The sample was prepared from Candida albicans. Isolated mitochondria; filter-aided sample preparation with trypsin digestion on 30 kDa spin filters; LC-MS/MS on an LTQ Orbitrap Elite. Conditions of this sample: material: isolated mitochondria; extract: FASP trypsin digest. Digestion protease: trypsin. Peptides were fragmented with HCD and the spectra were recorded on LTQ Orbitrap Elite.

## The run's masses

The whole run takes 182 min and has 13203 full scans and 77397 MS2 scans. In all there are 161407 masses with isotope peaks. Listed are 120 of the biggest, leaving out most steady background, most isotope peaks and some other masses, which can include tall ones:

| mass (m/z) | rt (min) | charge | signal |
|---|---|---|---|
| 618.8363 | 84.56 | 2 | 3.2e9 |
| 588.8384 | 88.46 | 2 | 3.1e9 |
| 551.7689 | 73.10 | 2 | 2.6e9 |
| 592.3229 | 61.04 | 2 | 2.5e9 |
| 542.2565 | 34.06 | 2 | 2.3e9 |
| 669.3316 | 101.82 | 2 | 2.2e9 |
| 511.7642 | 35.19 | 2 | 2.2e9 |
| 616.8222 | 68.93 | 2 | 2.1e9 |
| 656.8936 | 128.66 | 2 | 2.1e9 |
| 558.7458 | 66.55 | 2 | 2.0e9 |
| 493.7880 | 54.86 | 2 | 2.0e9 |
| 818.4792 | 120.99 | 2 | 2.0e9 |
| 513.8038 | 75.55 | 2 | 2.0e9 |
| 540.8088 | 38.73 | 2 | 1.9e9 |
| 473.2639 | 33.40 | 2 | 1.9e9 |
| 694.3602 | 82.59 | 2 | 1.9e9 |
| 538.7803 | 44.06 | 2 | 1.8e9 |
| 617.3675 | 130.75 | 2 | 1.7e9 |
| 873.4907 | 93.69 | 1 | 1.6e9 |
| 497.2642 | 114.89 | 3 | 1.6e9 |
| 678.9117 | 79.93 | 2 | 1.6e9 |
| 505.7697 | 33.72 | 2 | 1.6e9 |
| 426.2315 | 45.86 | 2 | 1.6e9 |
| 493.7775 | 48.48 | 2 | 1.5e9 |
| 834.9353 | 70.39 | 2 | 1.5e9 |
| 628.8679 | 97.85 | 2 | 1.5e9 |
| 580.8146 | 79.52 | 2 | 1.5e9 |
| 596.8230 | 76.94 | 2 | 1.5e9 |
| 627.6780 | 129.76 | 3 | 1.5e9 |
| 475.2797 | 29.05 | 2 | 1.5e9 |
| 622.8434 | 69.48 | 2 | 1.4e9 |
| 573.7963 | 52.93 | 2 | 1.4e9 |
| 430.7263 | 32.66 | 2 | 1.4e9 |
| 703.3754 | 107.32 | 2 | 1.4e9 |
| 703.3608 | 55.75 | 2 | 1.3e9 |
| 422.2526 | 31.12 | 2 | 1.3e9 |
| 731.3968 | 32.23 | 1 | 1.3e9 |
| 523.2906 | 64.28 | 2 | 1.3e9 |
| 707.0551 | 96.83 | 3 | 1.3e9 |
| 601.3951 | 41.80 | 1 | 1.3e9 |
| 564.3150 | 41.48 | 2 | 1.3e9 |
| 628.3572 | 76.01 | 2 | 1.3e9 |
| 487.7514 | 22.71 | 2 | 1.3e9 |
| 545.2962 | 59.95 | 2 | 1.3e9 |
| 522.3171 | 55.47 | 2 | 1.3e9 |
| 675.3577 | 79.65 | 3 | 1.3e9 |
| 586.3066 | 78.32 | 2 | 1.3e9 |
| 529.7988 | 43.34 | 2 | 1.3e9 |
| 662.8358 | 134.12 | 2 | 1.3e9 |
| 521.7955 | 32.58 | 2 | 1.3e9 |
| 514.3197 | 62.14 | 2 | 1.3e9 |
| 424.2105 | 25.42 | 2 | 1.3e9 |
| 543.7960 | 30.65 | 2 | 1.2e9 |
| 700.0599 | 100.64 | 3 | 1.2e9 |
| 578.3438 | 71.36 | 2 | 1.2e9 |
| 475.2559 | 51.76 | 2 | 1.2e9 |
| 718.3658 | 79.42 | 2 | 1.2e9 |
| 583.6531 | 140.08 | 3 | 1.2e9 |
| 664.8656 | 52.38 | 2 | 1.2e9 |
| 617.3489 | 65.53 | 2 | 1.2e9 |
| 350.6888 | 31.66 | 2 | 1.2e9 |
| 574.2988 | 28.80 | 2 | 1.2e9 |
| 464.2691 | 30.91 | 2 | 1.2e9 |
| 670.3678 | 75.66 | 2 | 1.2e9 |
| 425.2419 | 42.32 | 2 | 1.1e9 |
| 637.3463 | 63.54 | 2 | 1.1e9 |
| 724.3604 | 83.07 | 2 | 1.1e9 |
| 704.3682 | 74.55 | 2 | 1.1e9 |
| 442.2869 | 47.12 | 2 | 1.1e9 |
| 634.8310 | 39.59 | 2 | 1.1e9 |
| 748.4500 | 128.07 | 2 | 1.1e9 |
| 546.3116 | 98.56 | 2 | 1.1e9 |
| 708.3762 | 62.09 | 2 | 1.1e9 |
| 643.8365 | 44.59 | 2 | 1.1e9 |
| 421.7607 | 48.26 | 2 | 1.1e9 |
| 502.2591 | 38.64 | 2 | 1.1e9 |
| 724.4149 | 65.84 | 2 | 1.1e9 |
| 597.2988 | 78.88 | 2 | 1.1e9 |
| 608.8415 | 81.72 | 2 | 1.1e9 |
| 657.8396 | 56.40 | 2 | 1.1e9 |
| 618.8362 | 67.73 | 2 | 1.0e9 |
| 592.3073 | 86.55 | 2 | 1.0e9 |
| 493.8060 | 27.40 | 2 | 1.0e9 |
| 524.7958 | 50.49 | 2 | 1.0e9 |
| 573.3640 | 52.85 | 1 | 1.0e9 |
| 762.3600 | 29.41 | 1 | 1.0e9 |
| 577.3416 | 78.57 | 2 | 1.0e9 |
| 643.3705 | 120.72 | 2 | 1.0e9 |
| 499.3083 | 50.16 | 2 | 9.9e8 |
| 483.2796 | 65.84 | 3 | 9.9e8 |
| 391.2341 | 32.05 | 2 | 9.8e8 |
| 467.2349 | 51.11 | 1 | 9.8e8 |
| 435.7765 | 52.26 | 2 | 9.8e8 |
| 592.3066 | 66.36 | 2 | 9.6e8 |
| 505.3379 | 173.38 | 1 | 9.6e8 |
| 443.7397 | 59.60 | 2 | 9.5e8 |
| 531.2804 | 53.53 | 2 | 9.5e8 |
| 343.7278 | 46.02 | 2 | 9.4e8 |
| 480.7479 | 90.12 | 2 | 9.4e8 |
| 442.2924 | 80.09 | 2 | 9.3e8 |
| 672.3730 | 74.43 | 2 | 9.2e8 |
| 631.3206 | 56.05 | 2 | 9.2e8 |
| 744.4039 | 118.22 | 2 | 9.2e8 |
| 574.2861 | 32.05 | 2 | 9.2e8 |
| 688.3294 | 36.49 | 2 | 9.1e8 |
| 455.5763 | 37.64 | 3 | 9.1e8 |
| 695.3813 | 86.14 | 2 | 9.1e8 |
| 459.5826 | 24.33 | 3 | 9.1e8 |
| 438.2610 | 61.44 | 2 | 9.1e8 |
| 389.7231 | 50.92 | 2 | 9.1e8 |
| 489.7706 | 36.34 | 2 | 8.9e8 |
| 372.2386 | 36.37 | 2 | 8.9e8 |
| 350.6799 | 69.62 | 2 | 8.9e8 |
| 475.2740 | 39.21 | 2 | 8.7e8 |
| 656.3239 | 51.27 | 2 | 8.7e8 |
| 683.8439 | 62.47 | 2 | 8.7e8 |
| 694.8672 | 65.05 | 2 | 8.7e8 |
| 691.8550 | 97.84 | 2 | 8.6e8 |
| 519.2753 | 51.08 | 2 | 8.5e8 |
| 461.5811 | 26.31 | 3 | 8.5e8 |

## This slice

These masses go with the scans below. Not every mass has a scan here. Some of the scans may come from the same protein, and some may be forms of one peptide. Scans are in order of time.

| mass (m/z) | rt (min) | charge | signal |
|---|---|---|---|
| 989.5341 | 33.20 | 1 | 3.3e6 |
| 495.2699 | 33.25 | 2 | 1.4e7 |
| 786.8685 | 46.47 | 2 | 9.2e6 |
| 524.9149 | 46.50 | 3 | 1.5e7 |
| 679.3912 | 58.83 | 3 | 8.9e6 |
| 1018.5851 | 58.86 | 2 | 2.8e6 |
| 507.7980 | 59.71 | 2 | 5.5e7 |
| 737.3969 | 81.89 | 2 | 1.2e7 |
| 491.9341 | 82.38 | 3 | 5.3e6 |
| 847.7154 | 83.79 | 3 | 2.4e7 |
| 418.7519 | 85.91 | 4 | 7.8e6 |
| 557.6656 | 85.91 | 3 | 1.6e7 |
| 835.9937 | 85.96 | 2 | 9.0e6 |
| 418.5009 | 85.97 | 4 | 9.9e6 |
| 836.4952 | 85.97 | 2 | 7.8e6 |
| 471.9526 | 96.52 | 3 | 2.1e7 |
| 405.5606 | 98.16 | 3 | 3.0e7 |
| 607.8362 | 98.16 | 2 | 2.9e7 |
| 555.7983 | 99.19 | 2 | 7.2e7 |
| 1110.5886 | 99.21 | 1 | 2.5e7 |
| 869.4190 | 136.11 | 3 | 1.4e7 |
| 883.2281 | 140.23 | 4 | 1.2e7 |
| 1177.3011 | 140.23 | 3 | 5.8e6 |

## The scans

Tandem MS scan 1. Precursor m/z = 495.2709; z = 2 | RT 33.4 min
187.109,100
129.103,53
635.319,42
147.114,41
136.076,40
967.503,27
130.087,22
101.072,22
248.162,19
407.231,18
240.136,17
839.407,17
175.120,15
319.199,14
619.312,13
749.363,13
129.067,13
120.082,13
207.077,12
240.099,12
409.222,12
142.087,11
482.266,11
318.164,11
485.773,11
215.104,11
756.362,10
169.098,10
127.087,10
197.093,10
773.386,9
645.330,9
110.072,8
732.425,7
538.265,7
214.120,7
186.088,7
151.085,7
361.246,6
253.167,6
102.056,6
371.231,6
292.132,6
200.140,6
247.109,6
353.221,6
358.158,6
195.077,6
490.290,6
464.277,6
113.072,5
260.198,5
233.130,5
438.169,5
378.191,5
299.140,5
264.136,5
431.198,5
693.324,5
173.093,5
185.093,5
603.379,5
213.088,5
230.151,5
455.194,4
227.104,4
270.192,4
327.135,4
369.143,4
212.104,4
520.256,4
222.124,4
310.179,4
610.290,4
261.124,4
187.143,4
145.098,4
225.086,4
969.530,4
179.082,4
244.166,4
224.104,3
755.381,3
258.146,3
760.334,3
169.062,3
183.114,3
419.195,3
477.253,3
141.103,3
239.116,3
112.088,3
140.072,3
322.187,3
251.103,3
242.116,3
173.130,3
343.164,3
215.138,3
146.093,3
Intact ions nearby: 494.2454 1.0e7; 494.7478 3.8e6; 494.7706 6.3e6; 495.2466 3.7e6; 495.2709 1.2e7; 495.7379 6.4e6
Suggested sequence: EKIPDPYK
Match probability: 95%
Source protein: oxaloacetate tautomerase (CAALFM_C114320CA, A0A1D8PFV6)
Matched peaks:
147.11 → y1+
310.18 → y2+
407.23 → y3+
619.31 → y5+
258.15 → b2+
371.23 → b3+
129.10 → y1-H2O+
130.09 → y1-NH3+
240.14 → b2-H2O+
353.22 → b3-H2O+
102.06 → a1+
230.15 → a2+
136.08 → imm Y
Apparently also in the isolation window: DVQYYATK/2 at m/z 494.25, with b2+ 215.10, y2+ 248.16, y3+ 319.20, b3+ 343.16, y4+ 482.27, y5+ 645.33, y6+ 773.39

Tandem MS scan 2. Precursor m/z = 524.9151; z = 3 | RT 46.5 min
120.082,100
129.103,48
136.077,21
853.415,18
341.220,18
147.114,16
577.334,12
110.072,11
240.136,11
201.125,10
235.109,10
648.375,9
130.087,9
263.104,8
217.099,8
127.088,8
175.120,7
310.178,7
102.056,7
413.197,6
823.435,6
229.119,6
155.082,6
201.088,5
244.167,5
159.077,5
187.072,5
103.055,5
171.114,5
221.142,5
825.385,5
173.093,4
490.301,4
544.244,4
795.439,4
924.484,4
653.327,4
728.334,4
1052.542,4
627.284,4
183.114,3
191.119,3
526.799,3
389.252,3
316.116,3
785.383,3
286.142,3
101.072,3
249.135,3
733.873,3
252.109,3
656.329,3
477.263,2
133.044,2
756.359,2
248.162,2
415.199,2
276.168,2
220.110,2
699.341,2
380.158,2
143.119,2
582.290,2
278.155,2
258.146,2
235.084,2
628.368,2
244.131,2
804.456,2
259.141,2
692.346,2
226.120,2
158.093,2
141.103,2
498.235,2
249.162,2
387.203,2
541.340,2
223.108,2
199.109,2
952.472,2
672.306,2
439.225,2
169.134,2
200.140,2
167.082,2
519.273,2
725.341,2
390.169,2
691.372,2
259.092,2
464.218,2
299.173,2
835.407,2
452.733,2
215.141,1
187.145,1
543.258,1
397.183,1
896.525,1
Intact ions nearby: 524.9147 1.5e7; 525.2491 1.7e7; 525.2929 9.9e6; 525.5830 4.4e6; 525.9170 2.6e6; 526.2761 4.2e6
Suggested sequence: FDAEEKPGPYEYK
Match probability: 99%
Source protein: oxaloacetate tautomerase (CAALFM_C114320CA, A0A1D8PFV6)
Matched peaks:
147.11 → y1+
310.18 → y2+
439.23 → y3+
699.34 → y5+
756.36 → y6+
853.42 → y7+
263.10 → b2+
129.10 → y1-H2O+
130.09 → y1-NH3+
835.41 → y7-H2O+
235.11 → a2+
316.12 → int. DAE
390.17 → int. PYE
415.20 → int. PGPY
544.24 → int. PGPYE
102.06 → imm E
120.08 → imm F
136.08 → imm Y

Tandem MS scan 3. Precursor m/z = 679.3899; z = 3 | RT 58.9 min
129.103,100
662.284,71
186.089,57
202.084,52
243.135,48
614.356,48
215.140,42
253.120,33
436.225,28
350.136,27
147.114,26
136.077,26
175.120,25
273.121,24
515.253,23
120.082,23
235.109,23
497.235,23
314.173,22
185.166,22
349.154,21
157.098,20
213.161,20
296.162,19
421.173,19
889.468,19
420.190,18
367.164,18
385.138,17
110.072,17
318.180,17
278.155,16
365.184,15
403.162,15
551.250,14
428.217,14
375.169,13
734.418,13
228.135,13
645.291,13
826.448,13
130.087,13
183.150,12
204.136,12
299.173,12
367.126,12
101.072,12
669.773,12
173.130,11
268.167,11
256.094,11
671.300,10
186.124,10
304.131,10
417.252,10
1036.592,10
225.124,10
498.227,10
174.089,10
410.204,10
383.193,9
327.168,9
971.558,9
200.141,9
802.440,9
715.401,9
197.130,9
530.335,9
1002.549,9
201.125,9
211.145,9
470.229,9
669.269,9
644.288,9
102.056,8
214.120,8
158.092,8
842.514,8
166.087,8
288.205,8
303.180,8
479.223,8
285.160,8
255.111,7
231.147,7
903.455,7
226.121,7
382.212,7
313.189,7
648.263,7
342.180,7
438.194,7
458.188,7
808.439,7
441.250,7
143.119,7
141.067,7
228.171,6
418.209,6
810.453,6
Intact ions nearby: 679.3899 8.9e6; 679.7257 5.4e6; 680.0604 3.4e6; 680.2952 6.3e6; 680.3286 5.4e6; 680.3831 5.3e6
Suggested sequence: GVGQVKPGDKVEAQLLVNGK
Match probability: 99%
Source protein: oxaloacetate tautomerase (CAALFM_C114320CA, A0A1D8PFV6)
Matched peaks:
147.11 → y1+
204.14 → y2+
318.18 → y3+
417.25 → y4+
530.34 → y5+
842.51 → y8+
971.56 → y9+
734.42 → y14++
157.10 → b2+
214.12 → b3+
342.18 → b4+
441.25 → b5+
130.09 → y1-NH3+
129.10 → a2+
186.12 → a3+
101.07 → imm Q
102.06 → imm E

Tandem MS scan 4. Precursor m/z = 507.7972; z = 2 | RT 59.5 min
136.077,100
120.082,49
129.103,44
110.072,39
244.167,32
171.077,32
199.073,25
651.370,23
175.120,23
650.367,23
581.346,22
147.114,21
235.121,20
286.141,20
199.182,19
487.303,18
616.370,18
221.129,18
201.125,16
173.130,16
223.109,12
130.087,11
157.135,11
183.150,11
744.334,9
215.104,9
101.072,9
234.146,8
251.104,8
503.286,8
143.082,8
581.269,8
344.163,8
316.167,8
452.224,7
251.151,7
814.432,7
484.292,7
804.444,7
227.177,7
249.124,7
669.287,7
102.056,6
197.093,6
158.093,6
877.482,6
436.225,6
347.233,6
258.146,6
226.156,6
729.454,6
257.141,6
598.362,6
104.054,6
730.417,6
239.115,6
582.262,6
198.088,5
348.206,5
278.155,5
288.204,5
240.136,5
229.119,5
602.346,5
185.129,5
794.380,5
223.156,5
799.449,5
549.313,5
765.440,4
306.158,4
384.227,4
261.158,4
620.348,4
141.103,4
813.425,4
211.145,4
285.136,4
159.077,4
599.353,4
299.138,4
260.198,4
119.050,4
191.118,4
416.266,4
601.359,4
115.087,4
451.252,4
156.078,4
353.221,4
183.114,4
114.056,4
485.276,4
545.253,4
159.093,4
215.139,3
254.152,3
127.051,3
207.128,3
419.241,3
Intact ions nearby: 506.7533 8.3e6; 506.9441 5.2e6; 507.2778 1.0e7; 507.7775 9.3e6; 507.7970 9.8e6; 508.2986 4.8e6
Suggested sequence: GDLILTGTPK
Match probability: 90%
Source protein: oxaloacetate tautomerase (CAALFM_C114320CA, A0A1D8PFV6)
Matched peaks:
147.11 → y1+
244.17 → y2+
503.29 → y5+
616.37 → y6+
729.45 → y7+
286.14 → b3+
129.10 → y1-H2O+
130.09 → y1-NH3+
226.16 → y2-H2O+
384.23 → y4-H2O+
485.28 → y5-H2O+
598.36 → y6-H2O+
258.15 → a3+

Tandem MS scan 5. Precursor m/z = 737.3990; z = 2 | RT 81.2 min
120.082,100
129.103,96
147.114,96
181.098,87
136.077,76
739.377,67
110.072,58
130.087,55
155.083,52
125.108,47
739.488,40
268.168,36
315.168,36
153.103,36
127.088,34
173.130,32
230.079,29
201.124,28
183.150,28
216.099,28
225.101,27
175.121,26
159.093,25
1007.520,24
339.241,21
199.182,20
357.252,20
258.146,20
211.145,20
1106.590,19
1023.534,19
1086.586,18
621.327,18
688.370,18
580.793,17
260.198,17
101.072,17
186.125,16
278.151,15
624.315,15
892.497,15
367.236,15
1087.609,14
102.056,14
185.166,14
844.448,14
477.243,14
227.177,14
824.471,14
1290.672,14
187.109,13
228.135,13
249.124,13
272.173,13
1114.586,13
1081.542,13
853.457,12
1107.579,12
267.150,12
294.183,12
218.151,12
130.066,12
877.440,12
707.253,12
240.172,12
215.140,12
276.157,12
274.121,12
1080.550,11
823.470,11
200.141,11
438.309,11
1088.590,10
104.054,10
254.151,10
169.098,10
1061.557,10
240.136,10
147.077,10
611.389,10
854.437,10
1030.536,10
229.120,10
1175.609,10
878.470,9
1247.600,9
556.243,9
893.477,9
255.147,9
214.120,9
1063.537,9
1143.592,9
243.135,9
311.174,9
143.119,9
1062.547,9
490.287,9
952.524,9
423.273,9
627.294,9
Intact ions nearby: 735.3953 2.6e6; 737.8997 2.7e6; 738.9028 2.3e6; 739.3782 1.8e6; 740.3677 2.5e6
Suggested sequence: ILSHMSAIMTLEK
Match probability: 99%
Source protein: oxaloacetate tautomerase (CAALFM_C114320CA, A0A1D8PFV6)
Matched peaks:
147.11 → y1+
276.16 → y2+
490.29 → y4+
621.33 → y5+
892.50 → y8+
1023.53 → y9+
580.79 → y10++
1247.60 → y11+
624.32 → y11++
227.18 → b2+
853.46 → b8+
129.10 → y1-H2O+
130.09 → y1-NH3+
258.15 → y2-H2O+
199.18 → a2+
102.06 → imm E
104.05 → imm M
110.07 → imm H
Apparently also in the isolation window: GPLVVYAQDNGIVK/2 at m/z 736.91, with b2+ 155.08, b3+ 268.17, b4+ 367.24, y9+ 1007.52, y10+ 1106.59

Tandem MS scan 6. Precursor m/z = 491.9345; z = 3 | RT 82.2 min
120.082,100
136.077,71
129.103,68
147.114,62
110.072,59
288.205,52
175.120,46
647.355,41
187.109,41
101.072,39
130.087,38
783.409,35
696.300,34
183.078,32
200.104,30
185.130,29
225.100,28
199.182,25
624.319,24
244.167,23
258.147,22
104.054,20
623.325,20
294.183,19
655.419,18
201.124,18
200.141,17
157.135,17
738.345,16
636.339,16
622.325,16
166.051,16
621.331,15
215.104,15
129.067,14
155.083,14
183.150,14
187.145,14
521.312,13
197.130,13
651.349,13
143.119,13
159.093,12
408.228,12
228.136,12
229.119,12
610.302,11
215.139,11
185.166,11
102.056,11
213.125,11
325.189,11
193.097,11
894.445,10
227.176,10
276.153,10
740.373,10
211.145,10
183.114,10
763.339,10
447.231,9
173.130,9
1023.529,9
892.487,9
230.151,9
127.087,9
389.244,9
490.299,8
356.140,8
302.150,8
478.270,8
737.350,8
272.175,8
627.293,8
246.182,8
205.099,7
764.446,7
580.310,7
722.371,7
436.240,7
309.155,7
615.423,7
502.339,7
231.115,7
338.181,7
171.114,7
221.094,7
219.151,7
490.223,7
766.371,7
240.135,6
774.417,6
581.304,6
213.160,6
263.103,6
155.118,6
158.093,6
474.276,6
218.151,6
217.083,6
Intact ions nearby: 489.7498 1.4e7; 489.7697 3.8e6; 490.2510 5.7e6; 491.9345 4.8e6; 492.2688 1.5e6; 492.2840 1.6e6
The same neutral mass as scan 5, in a different charge state. Recurring here: scan 5's b2+, y1+, y2+, y5+, y8+, y9+ and y11++.
Suggested sequence: ILSHMSAIMTLEK
Match probability: 99%
Source protein: oxaloacetate tautomerase (CAALFM_C114320CA, A0A1D8PFV6)
Matched peaks:
147.11 → y1+
276.15 → y2+
389.24 → y3+
621.33 → y5+
892.49 → y8+
1023.53 → y9+
624.32 → y11++
227.18 → b2+
740.37 → b7+
129.10 → y1-H2O+
130.09 → y1-NH3+
258.15 → y2-H2O+
722.37 → b7-H2O+
199.18 → a2+
102.06 → imm E
104.05 → imm M
110.07 → imm H

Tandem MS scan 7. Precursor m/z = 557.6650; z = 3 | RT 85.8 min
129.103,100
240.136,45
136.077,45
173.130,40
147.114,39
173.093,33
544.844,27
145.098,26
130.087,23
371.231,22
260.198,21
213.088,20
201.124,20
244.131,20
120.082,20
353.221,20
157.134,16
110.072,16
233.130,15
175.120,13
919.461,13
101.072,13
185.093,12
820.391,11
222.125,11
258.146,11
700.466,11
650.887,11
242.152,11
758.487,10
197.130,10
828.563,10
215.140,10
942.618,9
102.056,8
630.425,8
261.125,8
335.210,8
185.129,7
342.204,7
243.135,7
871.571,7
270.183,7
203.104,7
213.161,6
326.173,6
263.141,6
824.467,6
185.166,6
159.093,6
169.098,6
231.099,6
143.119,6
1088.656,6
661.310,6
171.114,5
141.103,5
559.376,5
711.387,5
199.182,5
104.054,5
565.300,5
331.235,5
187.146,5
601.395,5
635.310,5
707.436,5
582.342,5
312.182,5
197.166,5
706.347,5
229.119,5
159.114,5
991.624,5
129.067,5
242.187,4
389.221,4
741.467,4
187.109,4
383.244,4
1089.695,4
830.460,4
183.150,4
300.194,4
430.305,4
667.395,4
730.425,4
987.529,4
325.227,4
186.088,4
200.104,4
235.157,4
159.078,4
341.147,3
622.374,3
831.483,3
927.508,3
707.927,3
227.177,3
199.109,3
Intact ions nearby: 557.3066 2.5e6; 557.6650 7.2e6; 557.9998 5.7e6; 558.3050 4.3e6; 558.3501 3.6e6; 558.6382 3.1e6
Against scan 1, the neutral mass is about 681.45 Da heavier. The peaks in common include scan 1's b2+, b3+ and y1+. Moved by the same mass: that scan's y2+ to 991.62 (y8+ here).
Suggested sequence: EKIPDPYKVELVLK
Match probability: 99%
Source protein: oxaloacetate tautomerase (CAALFM_C114320CA, A0A1D8PFV6)
Matched peaks:
147.11 → y1+
260.20 → y2+
601.40 → y5+
700.47 → y6+
828.56 → y7+
991.62 → y8+
544.84 → y9++
650.89 → y11++
258.15 → b2+
371.23 → b3+
129.10 → y1-H2O+
130.09 → y1-NH3+
242.19 → y2-H2O+
240.14 → b2-H2O+
353.22 → b3-H2O+
565.30 → b5-H2O+
102.06 → a1+
326.17 → int. IPD
342.20 → int. VEL
389.22 → int. PYK
136.08 → imm Y

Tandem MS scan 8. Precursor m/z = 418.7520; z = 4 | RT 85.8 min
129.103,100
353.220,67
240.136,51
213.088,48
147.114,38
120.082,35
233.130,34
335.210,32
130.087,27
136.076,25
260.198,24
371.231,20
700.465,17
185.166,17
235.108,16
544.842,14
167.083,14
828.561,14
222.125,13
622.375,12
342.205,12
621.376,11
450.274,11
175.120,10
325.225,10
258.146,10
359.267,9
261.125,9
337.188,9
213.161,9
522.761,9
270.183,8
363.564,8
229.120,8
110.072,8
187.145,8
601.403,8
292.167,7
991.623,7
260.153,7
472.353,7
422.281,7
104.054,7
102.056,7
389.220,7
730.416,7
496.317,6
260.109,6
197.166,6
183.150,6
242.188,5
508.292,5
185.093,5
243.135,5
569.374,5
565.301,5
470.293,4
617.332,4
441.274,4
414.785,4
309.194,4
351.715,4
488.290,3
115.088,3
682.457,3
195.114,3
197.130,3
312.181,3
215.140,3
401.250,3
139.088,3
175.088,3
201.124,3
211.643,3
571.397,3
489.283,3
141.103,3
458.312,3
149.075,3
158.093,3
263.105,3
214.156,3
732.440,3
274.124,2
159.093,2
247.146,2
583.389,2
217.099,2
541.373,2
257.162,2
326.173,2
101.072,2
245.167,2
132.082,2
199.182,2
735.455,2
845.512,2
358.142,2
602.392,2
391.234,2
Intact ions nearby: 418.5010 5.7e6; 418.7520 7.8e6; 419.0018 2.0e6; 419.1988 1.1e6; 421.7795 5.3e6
Suggested sequence: EKIPDPYKVELVLK selected as M+1
Match probability: 99%
Source protein: oxaloacetate tautomerase (CAALFM_C114320CA, A0A1D8PFV6)
Matched peaks:
147.11 → y1+
260.20 → y2+
359.27 → y3+
472.35 → y4+
700.47 → y6+
828.56 → y7+
414.79 → y7++
991.62 → y8+
496.32 → y8++
544.84 → y9++
363.56 → y9+++
258.15 → b2+
371.23 → b3+
129.10 → y1-H2O+
130.09 → y1-NH3+
242.19 → y2-H2O+
583.39 → y5-H2O+
682.46 → y6-H2O+
240.14 → b2-H2O+
353.22 → b3-H2O+
450.27 → b4-H2O+
565.30 → b5-H2O+
102.06 → a1+
326.17 → int. IPD
342.21 → int. VEL
389.22 → int. PYK
391.23 → int. YKV
441.27 → int. VELV
488.29 → int. PYKV
617.33 → int. PYKVE
730.42 → int. PYKVEL
136.08 → imm Y

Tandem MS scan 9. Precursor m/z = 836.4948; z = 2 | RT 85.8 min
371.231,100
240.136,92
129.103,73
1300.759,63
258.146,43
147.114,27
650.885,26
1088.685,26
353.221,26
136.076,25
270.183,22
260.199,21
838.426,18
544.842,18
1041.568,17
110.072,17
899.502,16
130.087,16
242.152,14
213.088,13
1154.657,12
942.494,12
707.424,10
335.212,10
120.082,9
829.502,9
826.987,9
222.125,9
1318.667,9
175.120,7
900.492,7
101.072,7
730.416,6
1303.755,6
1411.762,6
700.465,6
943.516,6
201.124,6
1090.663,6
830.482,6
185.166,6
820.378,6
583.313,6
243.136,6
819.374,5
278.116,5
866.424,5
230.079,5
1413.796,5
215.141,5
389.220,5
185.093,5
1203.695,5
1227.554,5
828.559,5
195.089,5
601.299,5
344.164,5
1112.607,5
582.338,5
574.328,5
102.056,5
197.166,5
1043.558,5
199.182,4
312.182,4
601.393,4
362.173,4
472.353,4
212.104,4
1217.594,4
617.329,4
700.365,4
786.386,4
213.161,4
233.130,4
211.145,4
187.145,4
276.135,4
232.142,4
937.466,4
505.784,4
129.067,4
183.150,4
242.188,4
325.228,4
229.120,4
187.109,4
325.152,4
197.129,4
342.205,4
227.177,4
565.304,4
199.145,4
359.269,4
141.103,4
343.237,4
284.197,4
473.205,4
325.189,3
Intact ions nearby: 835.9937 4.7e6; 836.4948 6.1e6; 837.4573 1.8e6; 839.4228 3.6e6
Suggested sequence: EKIPDPYKVELVLK selected as M+1
Match probability: 99%
Source protein: oxaloacetate tautomerase (CAALFM_C114320CA, A0A1D8PFV6)
Matched peaks:
147.11 → y1+
260.20 → y2+
359.27 → y3+
472.35 → y4+
601.39 → y5+
700.47 → y6+
828.56 → y7+
1088.69 → y9+
544.84 → y9++
1203.70 → y10+
1300.76 → y11+
650.89 → y11++
707.42 → y12++
258.15 → b2+
371.23 → b3+
583.31 → b5+
129.10 → y1-H2O+
130.09 → y1-NH3+
242.19 → y2-H2O+
240.14 → b2-H2O+
353.22 → b3-H2O+
565.30 → b5-H2O+
102.06 → a1+
343.24 → a3+
826.99 → prec-H2O++
183.15 → int. IP-CO
185.09 → int. PD-CO
185.17 → int. LV-CO
201.12 → int. VE-CO
211.15 → int. IP
213.09 → int. PD
213.16 → int. LV
215.14 → int. EL-CO
229.12 → int. VE
243.14 → int. EL
342.21 → int. VEL
389.22 → int. PYK
473.21 → int. PDPY
601.30 → int. PDPYK
617.33 → int. PYKVE
730.42 → int. PYKVEL
136.08 → imm Y

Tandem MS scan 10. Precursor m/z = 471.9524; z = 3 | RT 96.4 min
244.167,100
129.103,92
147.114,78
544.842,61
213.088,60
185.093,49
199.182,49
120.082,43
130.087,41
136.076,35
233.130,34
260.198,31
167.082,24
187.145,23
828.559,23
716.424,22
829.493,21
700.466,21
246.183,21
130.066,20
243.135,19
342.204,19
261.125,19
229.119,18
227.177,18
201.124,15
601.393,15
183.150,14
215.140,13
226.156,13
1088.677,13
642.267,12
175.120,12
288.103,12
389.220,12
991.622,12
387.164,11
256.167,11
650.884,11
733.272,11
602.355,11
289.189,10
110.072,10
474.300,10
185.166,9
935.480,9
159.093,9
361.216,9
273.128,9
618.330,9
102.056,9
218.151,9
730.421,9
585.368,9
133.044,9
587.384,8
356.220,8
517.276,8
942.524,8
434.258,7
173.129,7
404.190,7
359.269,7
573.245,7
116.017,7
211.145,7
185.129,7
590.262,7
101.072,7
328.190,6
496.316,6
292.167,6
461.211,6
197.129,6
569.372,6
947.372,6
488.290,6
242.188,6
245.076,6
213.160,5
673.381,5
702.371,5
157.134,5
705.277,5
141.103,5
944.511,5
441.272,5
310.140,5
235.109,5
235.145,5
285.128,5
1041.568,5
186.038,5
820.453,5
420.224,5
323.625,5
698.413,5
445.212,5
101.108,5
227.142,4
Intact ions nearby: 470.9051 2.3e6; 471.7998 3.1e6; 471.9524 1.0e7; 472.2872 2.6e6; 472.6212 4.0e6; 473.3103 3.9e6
Relative to scan 7, this peptide measures about 257.14 Da lighter. Recurring here: scan 7's y1+, y2+, y5+, y6+, y7+, y8+, y9++ and y11++.
Suggested sequence: IPDPYKVELVLK
Match probability: 99%
Source protein: oxaloacetate tautomerase (CAALFM_C114320CA, A0A1D8PFV6)
Matched peaks:
147.11 → y1+
260.20 → y2+
359.27 → y3+
601.39 → y5+
700.47 → y6+
828.56 → y7+
991.62 → y8+
496.32 → y8++
1088.68 → y9+
544.84 → y9++
602.36 → y10++
650.88 → y11++
434.26 → y11+++
211.15 → b2+
129.10 → y1-H2O+
130.09 → y1-NH3+
242.19 → y2-H2O+
183.15 → a2+
310.14 → int. PDP
342.20 → int. VEL
389.22 → int. PYK
441.27 → int. VELV
488.29 → int. PYKV
730.42 → int. PYKVEL
101.11 → imm K
102.06 → imm E
136.08 → imm Y
Apparently also in the isolation window: DRDWC(cam)VDLIPK/3 at m/z 472.91, with y2+ 244.17, b3+ 387.16, b4+ 573.25, y5+ 585.37, b5+ 733.27, b7+ 947.37

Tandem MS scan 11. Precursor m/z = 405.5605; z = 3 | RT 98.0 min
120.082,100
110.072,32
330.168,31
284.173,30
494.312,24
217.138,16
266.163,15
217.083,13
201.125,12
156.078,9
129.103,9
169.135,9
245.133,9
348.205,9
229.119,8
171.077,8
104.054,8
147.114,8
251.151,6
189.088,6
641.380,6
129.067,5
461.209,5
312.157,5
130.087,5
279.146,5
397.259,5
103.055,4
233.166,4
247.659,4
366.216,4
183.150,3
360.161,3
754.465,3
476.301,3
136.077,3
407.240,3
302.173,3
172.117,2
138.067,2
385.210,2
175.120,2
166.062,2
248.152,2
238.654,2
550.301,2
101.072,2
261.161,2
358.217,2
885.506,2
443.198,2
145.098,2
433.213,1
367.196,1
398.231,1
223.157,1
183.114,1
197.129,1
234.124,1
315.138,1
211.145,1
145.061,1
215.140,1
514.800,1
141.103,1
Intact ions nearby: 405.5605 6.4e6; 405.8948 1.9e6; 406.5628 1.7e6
Suggested sequence: TDLMLFPIHK
Match probability: 99%
Source protein: oxaloacetate tautomerase (CAALFM_C114320CA, A0A1D8PFV6)
Matched peaks:
147.11 → y1+
284.17 → y2+
397.26 → y3+
494.31 → y4+
247.66 → y4++
641.38 → y5+
754.47 → y6+
885.51 → y7+
217.08 → b2+
330.17 → b3+
461.21 → b4+
129.10 → y1-H2O+
130.09 → y1-NH3+
266.16 → y2-H2O+
476.30 → y4-H2O+
312.16 → b3-H2O+
443.20 → b4-H2O+
189.09 → a2+
302.17 → a3+
433.21 → a4+
183.15 → int. PI-CO
201.13 → int. DL-CO
211.15 → int. PI
217.14 → int. LM-CO
223.16 → int. IH-CO
229.12 → int. DL
233.17 → int. LF-CO
245.13 → int. LM
251.15 → int. IH
261.16 → int. LF
348.21 → int. PIH
358.22 → int. LML
360.16 → int. DLM
104.05 → imm M
110.07 → imm H
120.08 → imm F

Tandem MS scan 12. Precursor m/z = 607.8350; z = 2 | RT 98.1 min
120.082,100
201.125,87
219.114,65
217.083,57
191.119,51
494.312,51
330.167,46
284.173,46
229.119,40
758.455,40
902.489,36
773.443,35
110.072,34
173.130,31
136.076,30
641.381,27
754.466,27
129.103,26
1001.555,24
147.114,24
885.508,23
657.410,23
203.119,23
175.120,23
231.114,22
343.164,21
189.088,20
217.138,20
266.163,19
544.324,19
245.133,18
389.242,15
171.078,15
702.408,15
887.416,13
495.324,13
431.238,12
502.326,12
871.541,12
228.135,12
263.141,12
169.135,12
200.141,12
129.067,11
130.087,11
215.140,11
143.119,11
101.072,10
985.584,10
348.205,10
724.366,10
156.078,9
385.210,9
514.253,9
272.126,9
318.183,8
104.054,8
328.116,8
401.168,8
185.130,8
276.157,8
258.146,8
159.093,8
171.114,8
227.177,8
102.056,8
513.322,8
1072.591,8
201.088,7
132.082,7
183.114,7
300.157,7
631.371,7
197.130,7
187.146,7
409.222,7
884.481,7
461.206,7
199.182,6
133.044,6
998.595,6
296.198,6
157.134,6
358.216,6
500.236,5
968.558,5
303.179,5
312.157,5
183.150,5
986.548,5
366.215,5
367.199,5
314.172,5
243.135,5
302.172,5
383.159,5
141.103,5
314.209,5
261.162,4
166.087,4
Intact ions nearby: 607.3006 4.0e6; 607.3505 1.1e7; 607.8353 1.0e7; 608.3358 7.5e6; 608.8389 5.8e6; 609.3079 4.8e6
The same neutral mass as scan 11, at another charge and at about the same time. Recurring here: scan 11's b3+, b4+, y1+, y2+, y4+, y5+, y6+ and y7+.
Suggested sequence: TDLMLFPIHK
Match probability: 99%
Source protein: oxaloacetate tautomerase (CAALFM_C114320CA, A0A1D8PFV6)
Matched peaks:
147.11 → y1+
284.17 → y2+
494.31 → y4+
641.38 → y5+
754.47 → y6+
885.51 → y7+
998.60 → y8+
217.08 → b2+
330.17 → b3+
461.21 → b4+
129.10 → y1-H2O+
130.09 → y1-NH3+
266.16 → y2-H2O+
312.16 → b3-H2O+
189.09 → a2+
302.17 → a3+
348.21 → int. PIH
358.22 → int. LML
104.05 → imm M
110.07 → imm H
120.08 → imm F
Apparently also in the isolation window: DLNLTLIQQR/2 at m/z 607.35, with y1+ 175.12, b2+ 229.12, y2+ 303.18, b3+ 343.16, y3+ 431.24, y4+ 544.32, y5+ 657.41, y6+ 758.46, y7+ 871.54, y8+ 985.58

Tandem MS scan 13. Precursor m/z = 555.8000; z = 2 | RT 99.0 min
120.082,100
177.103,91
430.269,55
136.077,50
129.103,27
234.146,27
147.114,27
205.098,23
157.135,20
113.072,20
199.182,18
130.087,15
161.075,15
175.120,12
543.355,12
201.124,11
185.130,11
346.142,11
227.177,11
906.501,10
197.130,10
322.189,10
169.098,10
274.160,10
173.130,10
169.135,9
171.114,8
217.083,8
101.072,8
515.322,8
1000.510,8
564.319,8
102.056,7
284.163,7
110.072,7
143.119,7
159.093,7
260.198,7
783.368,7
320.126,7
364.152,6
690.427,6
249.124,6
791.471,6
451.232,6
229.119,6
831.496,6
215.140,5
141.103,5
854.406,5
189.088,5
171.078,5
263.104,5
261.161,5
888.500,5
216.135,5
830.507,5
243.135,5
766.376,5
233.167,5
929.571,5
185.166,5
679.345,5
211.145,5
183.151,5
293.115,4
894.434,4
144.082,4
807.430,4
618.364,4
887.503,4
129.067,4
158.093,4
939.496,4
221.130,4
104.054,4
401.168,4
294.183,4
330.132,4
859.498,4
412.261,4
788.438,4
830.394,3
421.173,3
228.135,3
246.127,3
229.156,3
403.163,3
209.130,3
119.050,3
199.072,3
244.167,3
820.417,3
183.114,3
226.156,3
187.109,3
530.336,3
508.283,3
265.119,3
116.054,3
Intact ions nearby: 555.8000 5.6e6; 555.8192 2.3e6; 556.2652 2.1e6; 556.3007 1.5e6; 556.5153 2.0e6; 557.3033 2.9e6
Suggested sequence: GFDTFLPVSK
Match probability: 99%
Source protein: oxaloacetate tautomerase (CAALFM_C114320CA, A0A1D8PFV6)
Matched peaks:
147.11 → y1+
234.15 → y2+
430.27 → y4+
543.36 → y5+
690.43 → y6+
791.47 → y7+
906.50 → y8+
205.10 → b2+
320.13 → b3+
421.17 → b4+
129.10 → y1-H2O+
130.09 → y1-NH3+
216.14 → y2-H2O+
412.26 → y4-H2O+
403.16 → b4-H2O+
177.10 → a2+
169.10 → int. VS-H2O
169.14 → int. PV-CO
183.15 → int. LP-CO
187.11 → int. VS
189.09 → int. DT-CO
197.13 → int. PV
199.07 → int. DT-H2O
211.15 → int. LP
217.08 → int. DT
221.13 → int. TF-CO
233.17 → int. FL-CO
249.12 → int. TF
261.16 → int. FL
263.10 → int. FD
284.16 → int. PVS
346.14 → int. FDT-H2O
364.15 → int. FDT
120.08 → imm F

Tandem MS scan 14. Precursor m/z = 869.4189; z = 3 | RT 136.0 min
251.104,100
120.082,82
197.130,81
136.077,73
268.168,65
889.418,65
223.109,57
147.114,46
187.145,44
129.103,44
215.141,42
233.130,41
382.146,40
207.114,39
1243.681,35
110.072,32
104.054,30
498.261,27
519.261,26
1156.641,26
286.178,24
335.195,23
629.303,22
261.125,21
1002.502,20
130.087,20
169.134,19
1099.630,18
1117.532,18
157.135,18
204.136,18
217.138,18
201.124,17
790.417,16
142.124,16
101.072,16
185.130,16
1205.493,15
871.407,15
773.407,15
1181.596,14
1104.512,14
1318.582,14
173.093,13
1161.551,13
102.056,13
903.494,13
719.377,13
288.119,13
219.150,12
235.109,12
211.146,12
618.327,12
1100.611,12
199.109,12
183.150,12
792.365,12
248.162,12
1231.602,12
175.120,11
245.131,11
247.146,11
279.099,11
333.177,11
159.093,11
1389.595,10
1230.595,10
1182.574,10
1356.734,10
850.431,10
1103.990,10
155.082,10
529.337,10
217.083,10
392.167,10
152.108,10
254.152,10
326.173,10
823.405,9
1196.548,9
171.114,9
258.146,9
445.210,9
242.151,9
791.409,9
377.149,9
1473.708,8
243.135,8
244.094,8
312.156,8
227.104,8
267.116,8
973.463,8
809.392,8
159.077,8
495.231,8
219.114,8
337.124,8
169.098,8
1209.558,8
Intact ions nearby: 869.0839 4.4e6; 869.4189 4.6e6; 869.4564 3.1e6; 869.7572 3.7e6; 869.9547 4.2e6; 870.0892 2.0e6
Suggested sequence: LTALFDSC(cam)HSGSVLDLPYMYSTK selected as M+1
Match probability: 99%
Source protein: Metacaspase-1 (MCA1, Q5ANA8)
Matched peaks:
147.11 → y1+
248.16 → y2+
335.20 → y3+
498.26 → y4+
629.30 → y5+
792.37 → y6+
889.42 → y7+
445.21 → y7++
1002.50 → y8+
1117.53 → y9+
1103.99 → y19++
215.14 → b2+
286.18 → b3+
129.10 → y1-H2O+
130.09 → y1-NH3+
871.41 → y7-H2O+
197.13 → b2-H2O+
268.17 → b3-H2O+
187.15 → a2+
155.08 → int. TA-H2O
157.14 → int. AL-CO
173.09 → int. TA
183.15 → int. LP-CO
185.13 → int. AL
211.15 → int. LP
223.11 → int. YS-CO
233.13 → int. PY-CO
251.10 → int. YS
261.13 → int. PY
326.17 → int. DLP
382.15 → int. MYS
392.17 → int. PYM
104.05 → imm M
110.07 → imm H
120.08 → imm F
136.08 → imm Y

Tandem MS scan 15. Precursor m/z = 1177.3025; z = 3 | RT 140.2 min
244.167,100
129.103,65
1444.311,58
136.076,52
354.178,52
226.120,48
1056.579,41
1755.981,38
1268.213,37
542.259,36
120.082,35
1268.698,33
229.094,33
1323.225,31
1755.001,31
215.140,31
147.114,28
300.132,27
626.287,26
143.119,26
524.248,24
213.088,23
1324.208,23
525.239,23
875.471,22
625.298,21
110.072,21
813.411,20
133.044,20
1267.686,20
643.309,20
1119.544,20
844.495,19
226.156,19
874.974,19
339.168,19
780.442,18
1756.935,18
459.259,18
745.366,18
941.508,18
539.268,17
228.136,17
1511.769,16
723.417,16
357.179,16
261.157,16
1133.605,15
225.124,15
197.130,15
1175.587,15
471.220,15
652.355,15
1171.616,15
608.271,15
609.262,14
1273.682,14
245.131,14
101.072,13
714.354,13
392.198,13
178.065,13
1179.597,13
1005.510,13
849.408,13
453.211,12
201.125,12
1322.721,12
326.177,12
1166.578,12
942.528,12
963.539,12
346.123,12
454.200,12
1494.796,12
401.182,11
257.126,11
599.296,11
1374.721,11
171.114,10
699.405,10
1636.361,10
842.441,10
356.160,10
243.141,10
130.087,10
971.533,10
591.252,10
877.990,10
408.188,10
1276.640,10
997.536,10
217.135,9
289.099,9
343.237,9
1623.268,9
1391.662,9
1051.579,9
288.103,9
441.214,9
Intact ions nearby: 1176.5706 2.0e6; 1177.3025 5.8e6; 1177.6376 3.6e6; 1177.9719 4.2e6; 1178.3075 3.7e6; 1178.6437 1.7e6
Suggested sequence: ELNNATPQQPFFFLKPSSSVLKPDSGPFLVPK
Match probability: 90%
Source protein: oxaloacetate tautomerase (CAALFM_C114320CA, A0A1D8PFV6)
Matched peaks:
147.11 → y1+
244.17 → y2+
343.24 → y3+
844.50 → y8+
1056.58 → y10+
1755.00 → y17+
877.99 → y17++
1444.31 → y26++
357.18 → b3+
471.22 → b4+
542.26 → b5+
643.31 → b6+
129.10 → y1-H2O+
130.09 → y1-NH3+
226.16 → y2-H2O+
941.51 → y9-H2O+
1322.72 → y24-H2O++
1323.23 → y24-NH3++
225.12 → b2-H2O+
339.17 → b3-H2O+
453.21 → b4-H2O+
454.20 → b4-NH3+
524.25 → b5-H2O+
525.24 → b5-NH3+
625.30 → b6-H2O+
626.29 → b6-NH3+
215.14 → a2+
1171.62 → prec-NH3+++
300.13 → int. NNA
354.18 → int. PQQ
392.20 → int. PFF
401.18 → int. NNAT
539.27 → int. PFFF
652.36 → int. PFFFL
745.37 → int. PQQPFF
101.07 → imm Q
120.08 → imm F

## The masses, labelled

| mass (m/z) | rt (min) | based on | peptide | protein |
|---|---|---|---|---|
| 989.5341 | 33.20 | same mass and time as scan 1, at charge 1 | EKIPDPYK | oxaloacetate tautomerase (A0A1D8PFV6) |
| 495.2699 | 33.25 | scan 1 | EKIPDPYK | oxaloacetate tautomerase (A0A1D8PFV6) |
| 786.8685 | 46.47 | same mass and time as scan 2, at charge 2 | FDAEEKPGPYEYK | oxaloacetate tautomerase (A0A1D8PFV6) |
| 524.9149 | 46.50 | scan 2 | FDAEEKPGPYEYK | oxaloacetate tautomerase (A0A1D8PFV6) |
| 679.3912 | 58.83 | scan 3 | GVGQVKPGDKVEAQLLVNGK | oxaloacetate tautomerase (A0A1D8PFV6) |
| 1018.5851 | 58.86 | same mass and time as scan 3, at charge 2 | GVGQVKPGDKVEAQLLVNGK | oxaloacetate tautomerase (A0A1D8PFV6) |
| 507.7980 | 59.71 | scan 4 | GDLILTGTPK | oxaloacetate tautomerase (A0A1D8PFV6) |
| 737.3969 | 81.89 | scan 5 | ILSHMSAIMTLEK | oxaloacetate tautomerase (A0A1D8PFV6) |
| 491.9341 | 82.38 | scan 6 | ILSHMSAIMTLEK | oxaloacetate tautomerase (A0A1D8PFV6) |
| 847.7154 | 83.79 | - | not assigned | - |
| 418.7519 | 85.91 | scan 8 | EKIPDPYKVELVLK selected as M+1 | oxaloacetate tautomerase (A0A1D8PFV6) |
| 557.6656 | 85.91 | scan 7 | EKIPDPYKVELVLK | oxaloacetate tautomerase (A0A1D8PFV6) |
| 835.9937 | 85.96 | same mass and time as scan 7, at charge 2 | EKIPDPYKVELVLK | oxaloacetate tautomerase (A0A1D8PFV6) |
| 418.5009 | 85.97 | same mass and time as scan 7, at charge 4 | EKIPDPYKVELVLK | oxaloacetate tautomerase (A0A1D8PFV6) |
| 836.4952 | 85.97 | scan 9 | EKIPDPYKVELVLK selected as M+1 | oxaloacetate tautomerase (A0A1D8PFV6) |
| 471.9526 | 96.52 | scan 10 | IPDPYKVELVLK | oxaloacetate tautomerase (A0A1D8PFV6) |
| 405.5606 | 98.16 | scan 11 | TDLMLFPIHK | oxaloacetate tautomerase (A0A1D8PFV6) |
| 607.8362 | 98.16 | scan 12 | TDLMLFPIHK | oxaloacetate tautomerase (A0A1D8PFV6) |
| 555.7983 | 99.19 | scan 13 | GFDTFLPVSK | oxaloacetate tautomerase (A0A1D8PFV6) |
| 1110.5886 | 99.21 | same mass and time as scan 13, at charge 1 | GFDTFLPVSK | oxaloacetate tautomerase (A0A1D8PFV6) |
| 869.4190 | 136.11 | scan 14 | LTALFDSC(cam)HSGSVLDLPYMYSTK selected as M+1 | MCA1 |
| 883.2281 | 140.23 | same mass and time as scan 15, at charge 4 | ELNNATPQQPFFFLKPSSSVLKPDSGPFLVPK | oxaloacetate tautomerase (A0A1D8PFV6) |
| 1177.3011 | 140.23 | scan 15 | ELNNATPQQPFFFLKPSSSVLKPDSGPFLVPK | oxaloacetate tautomerase (A0A1D8PFV6) |

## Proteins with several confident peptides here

- Scans 1, 2, 3, 4, 5, 6, 7, 8, 9, 10, 11, 12, 13 and 15: 10 peptides of oxaloacetate tautomerase (CAALFM_C114320CA, A0A1D8PFV6). These scans cover residues 25-56, 120-129, 134-147, 158-210 and 217-229 of its 231 residues.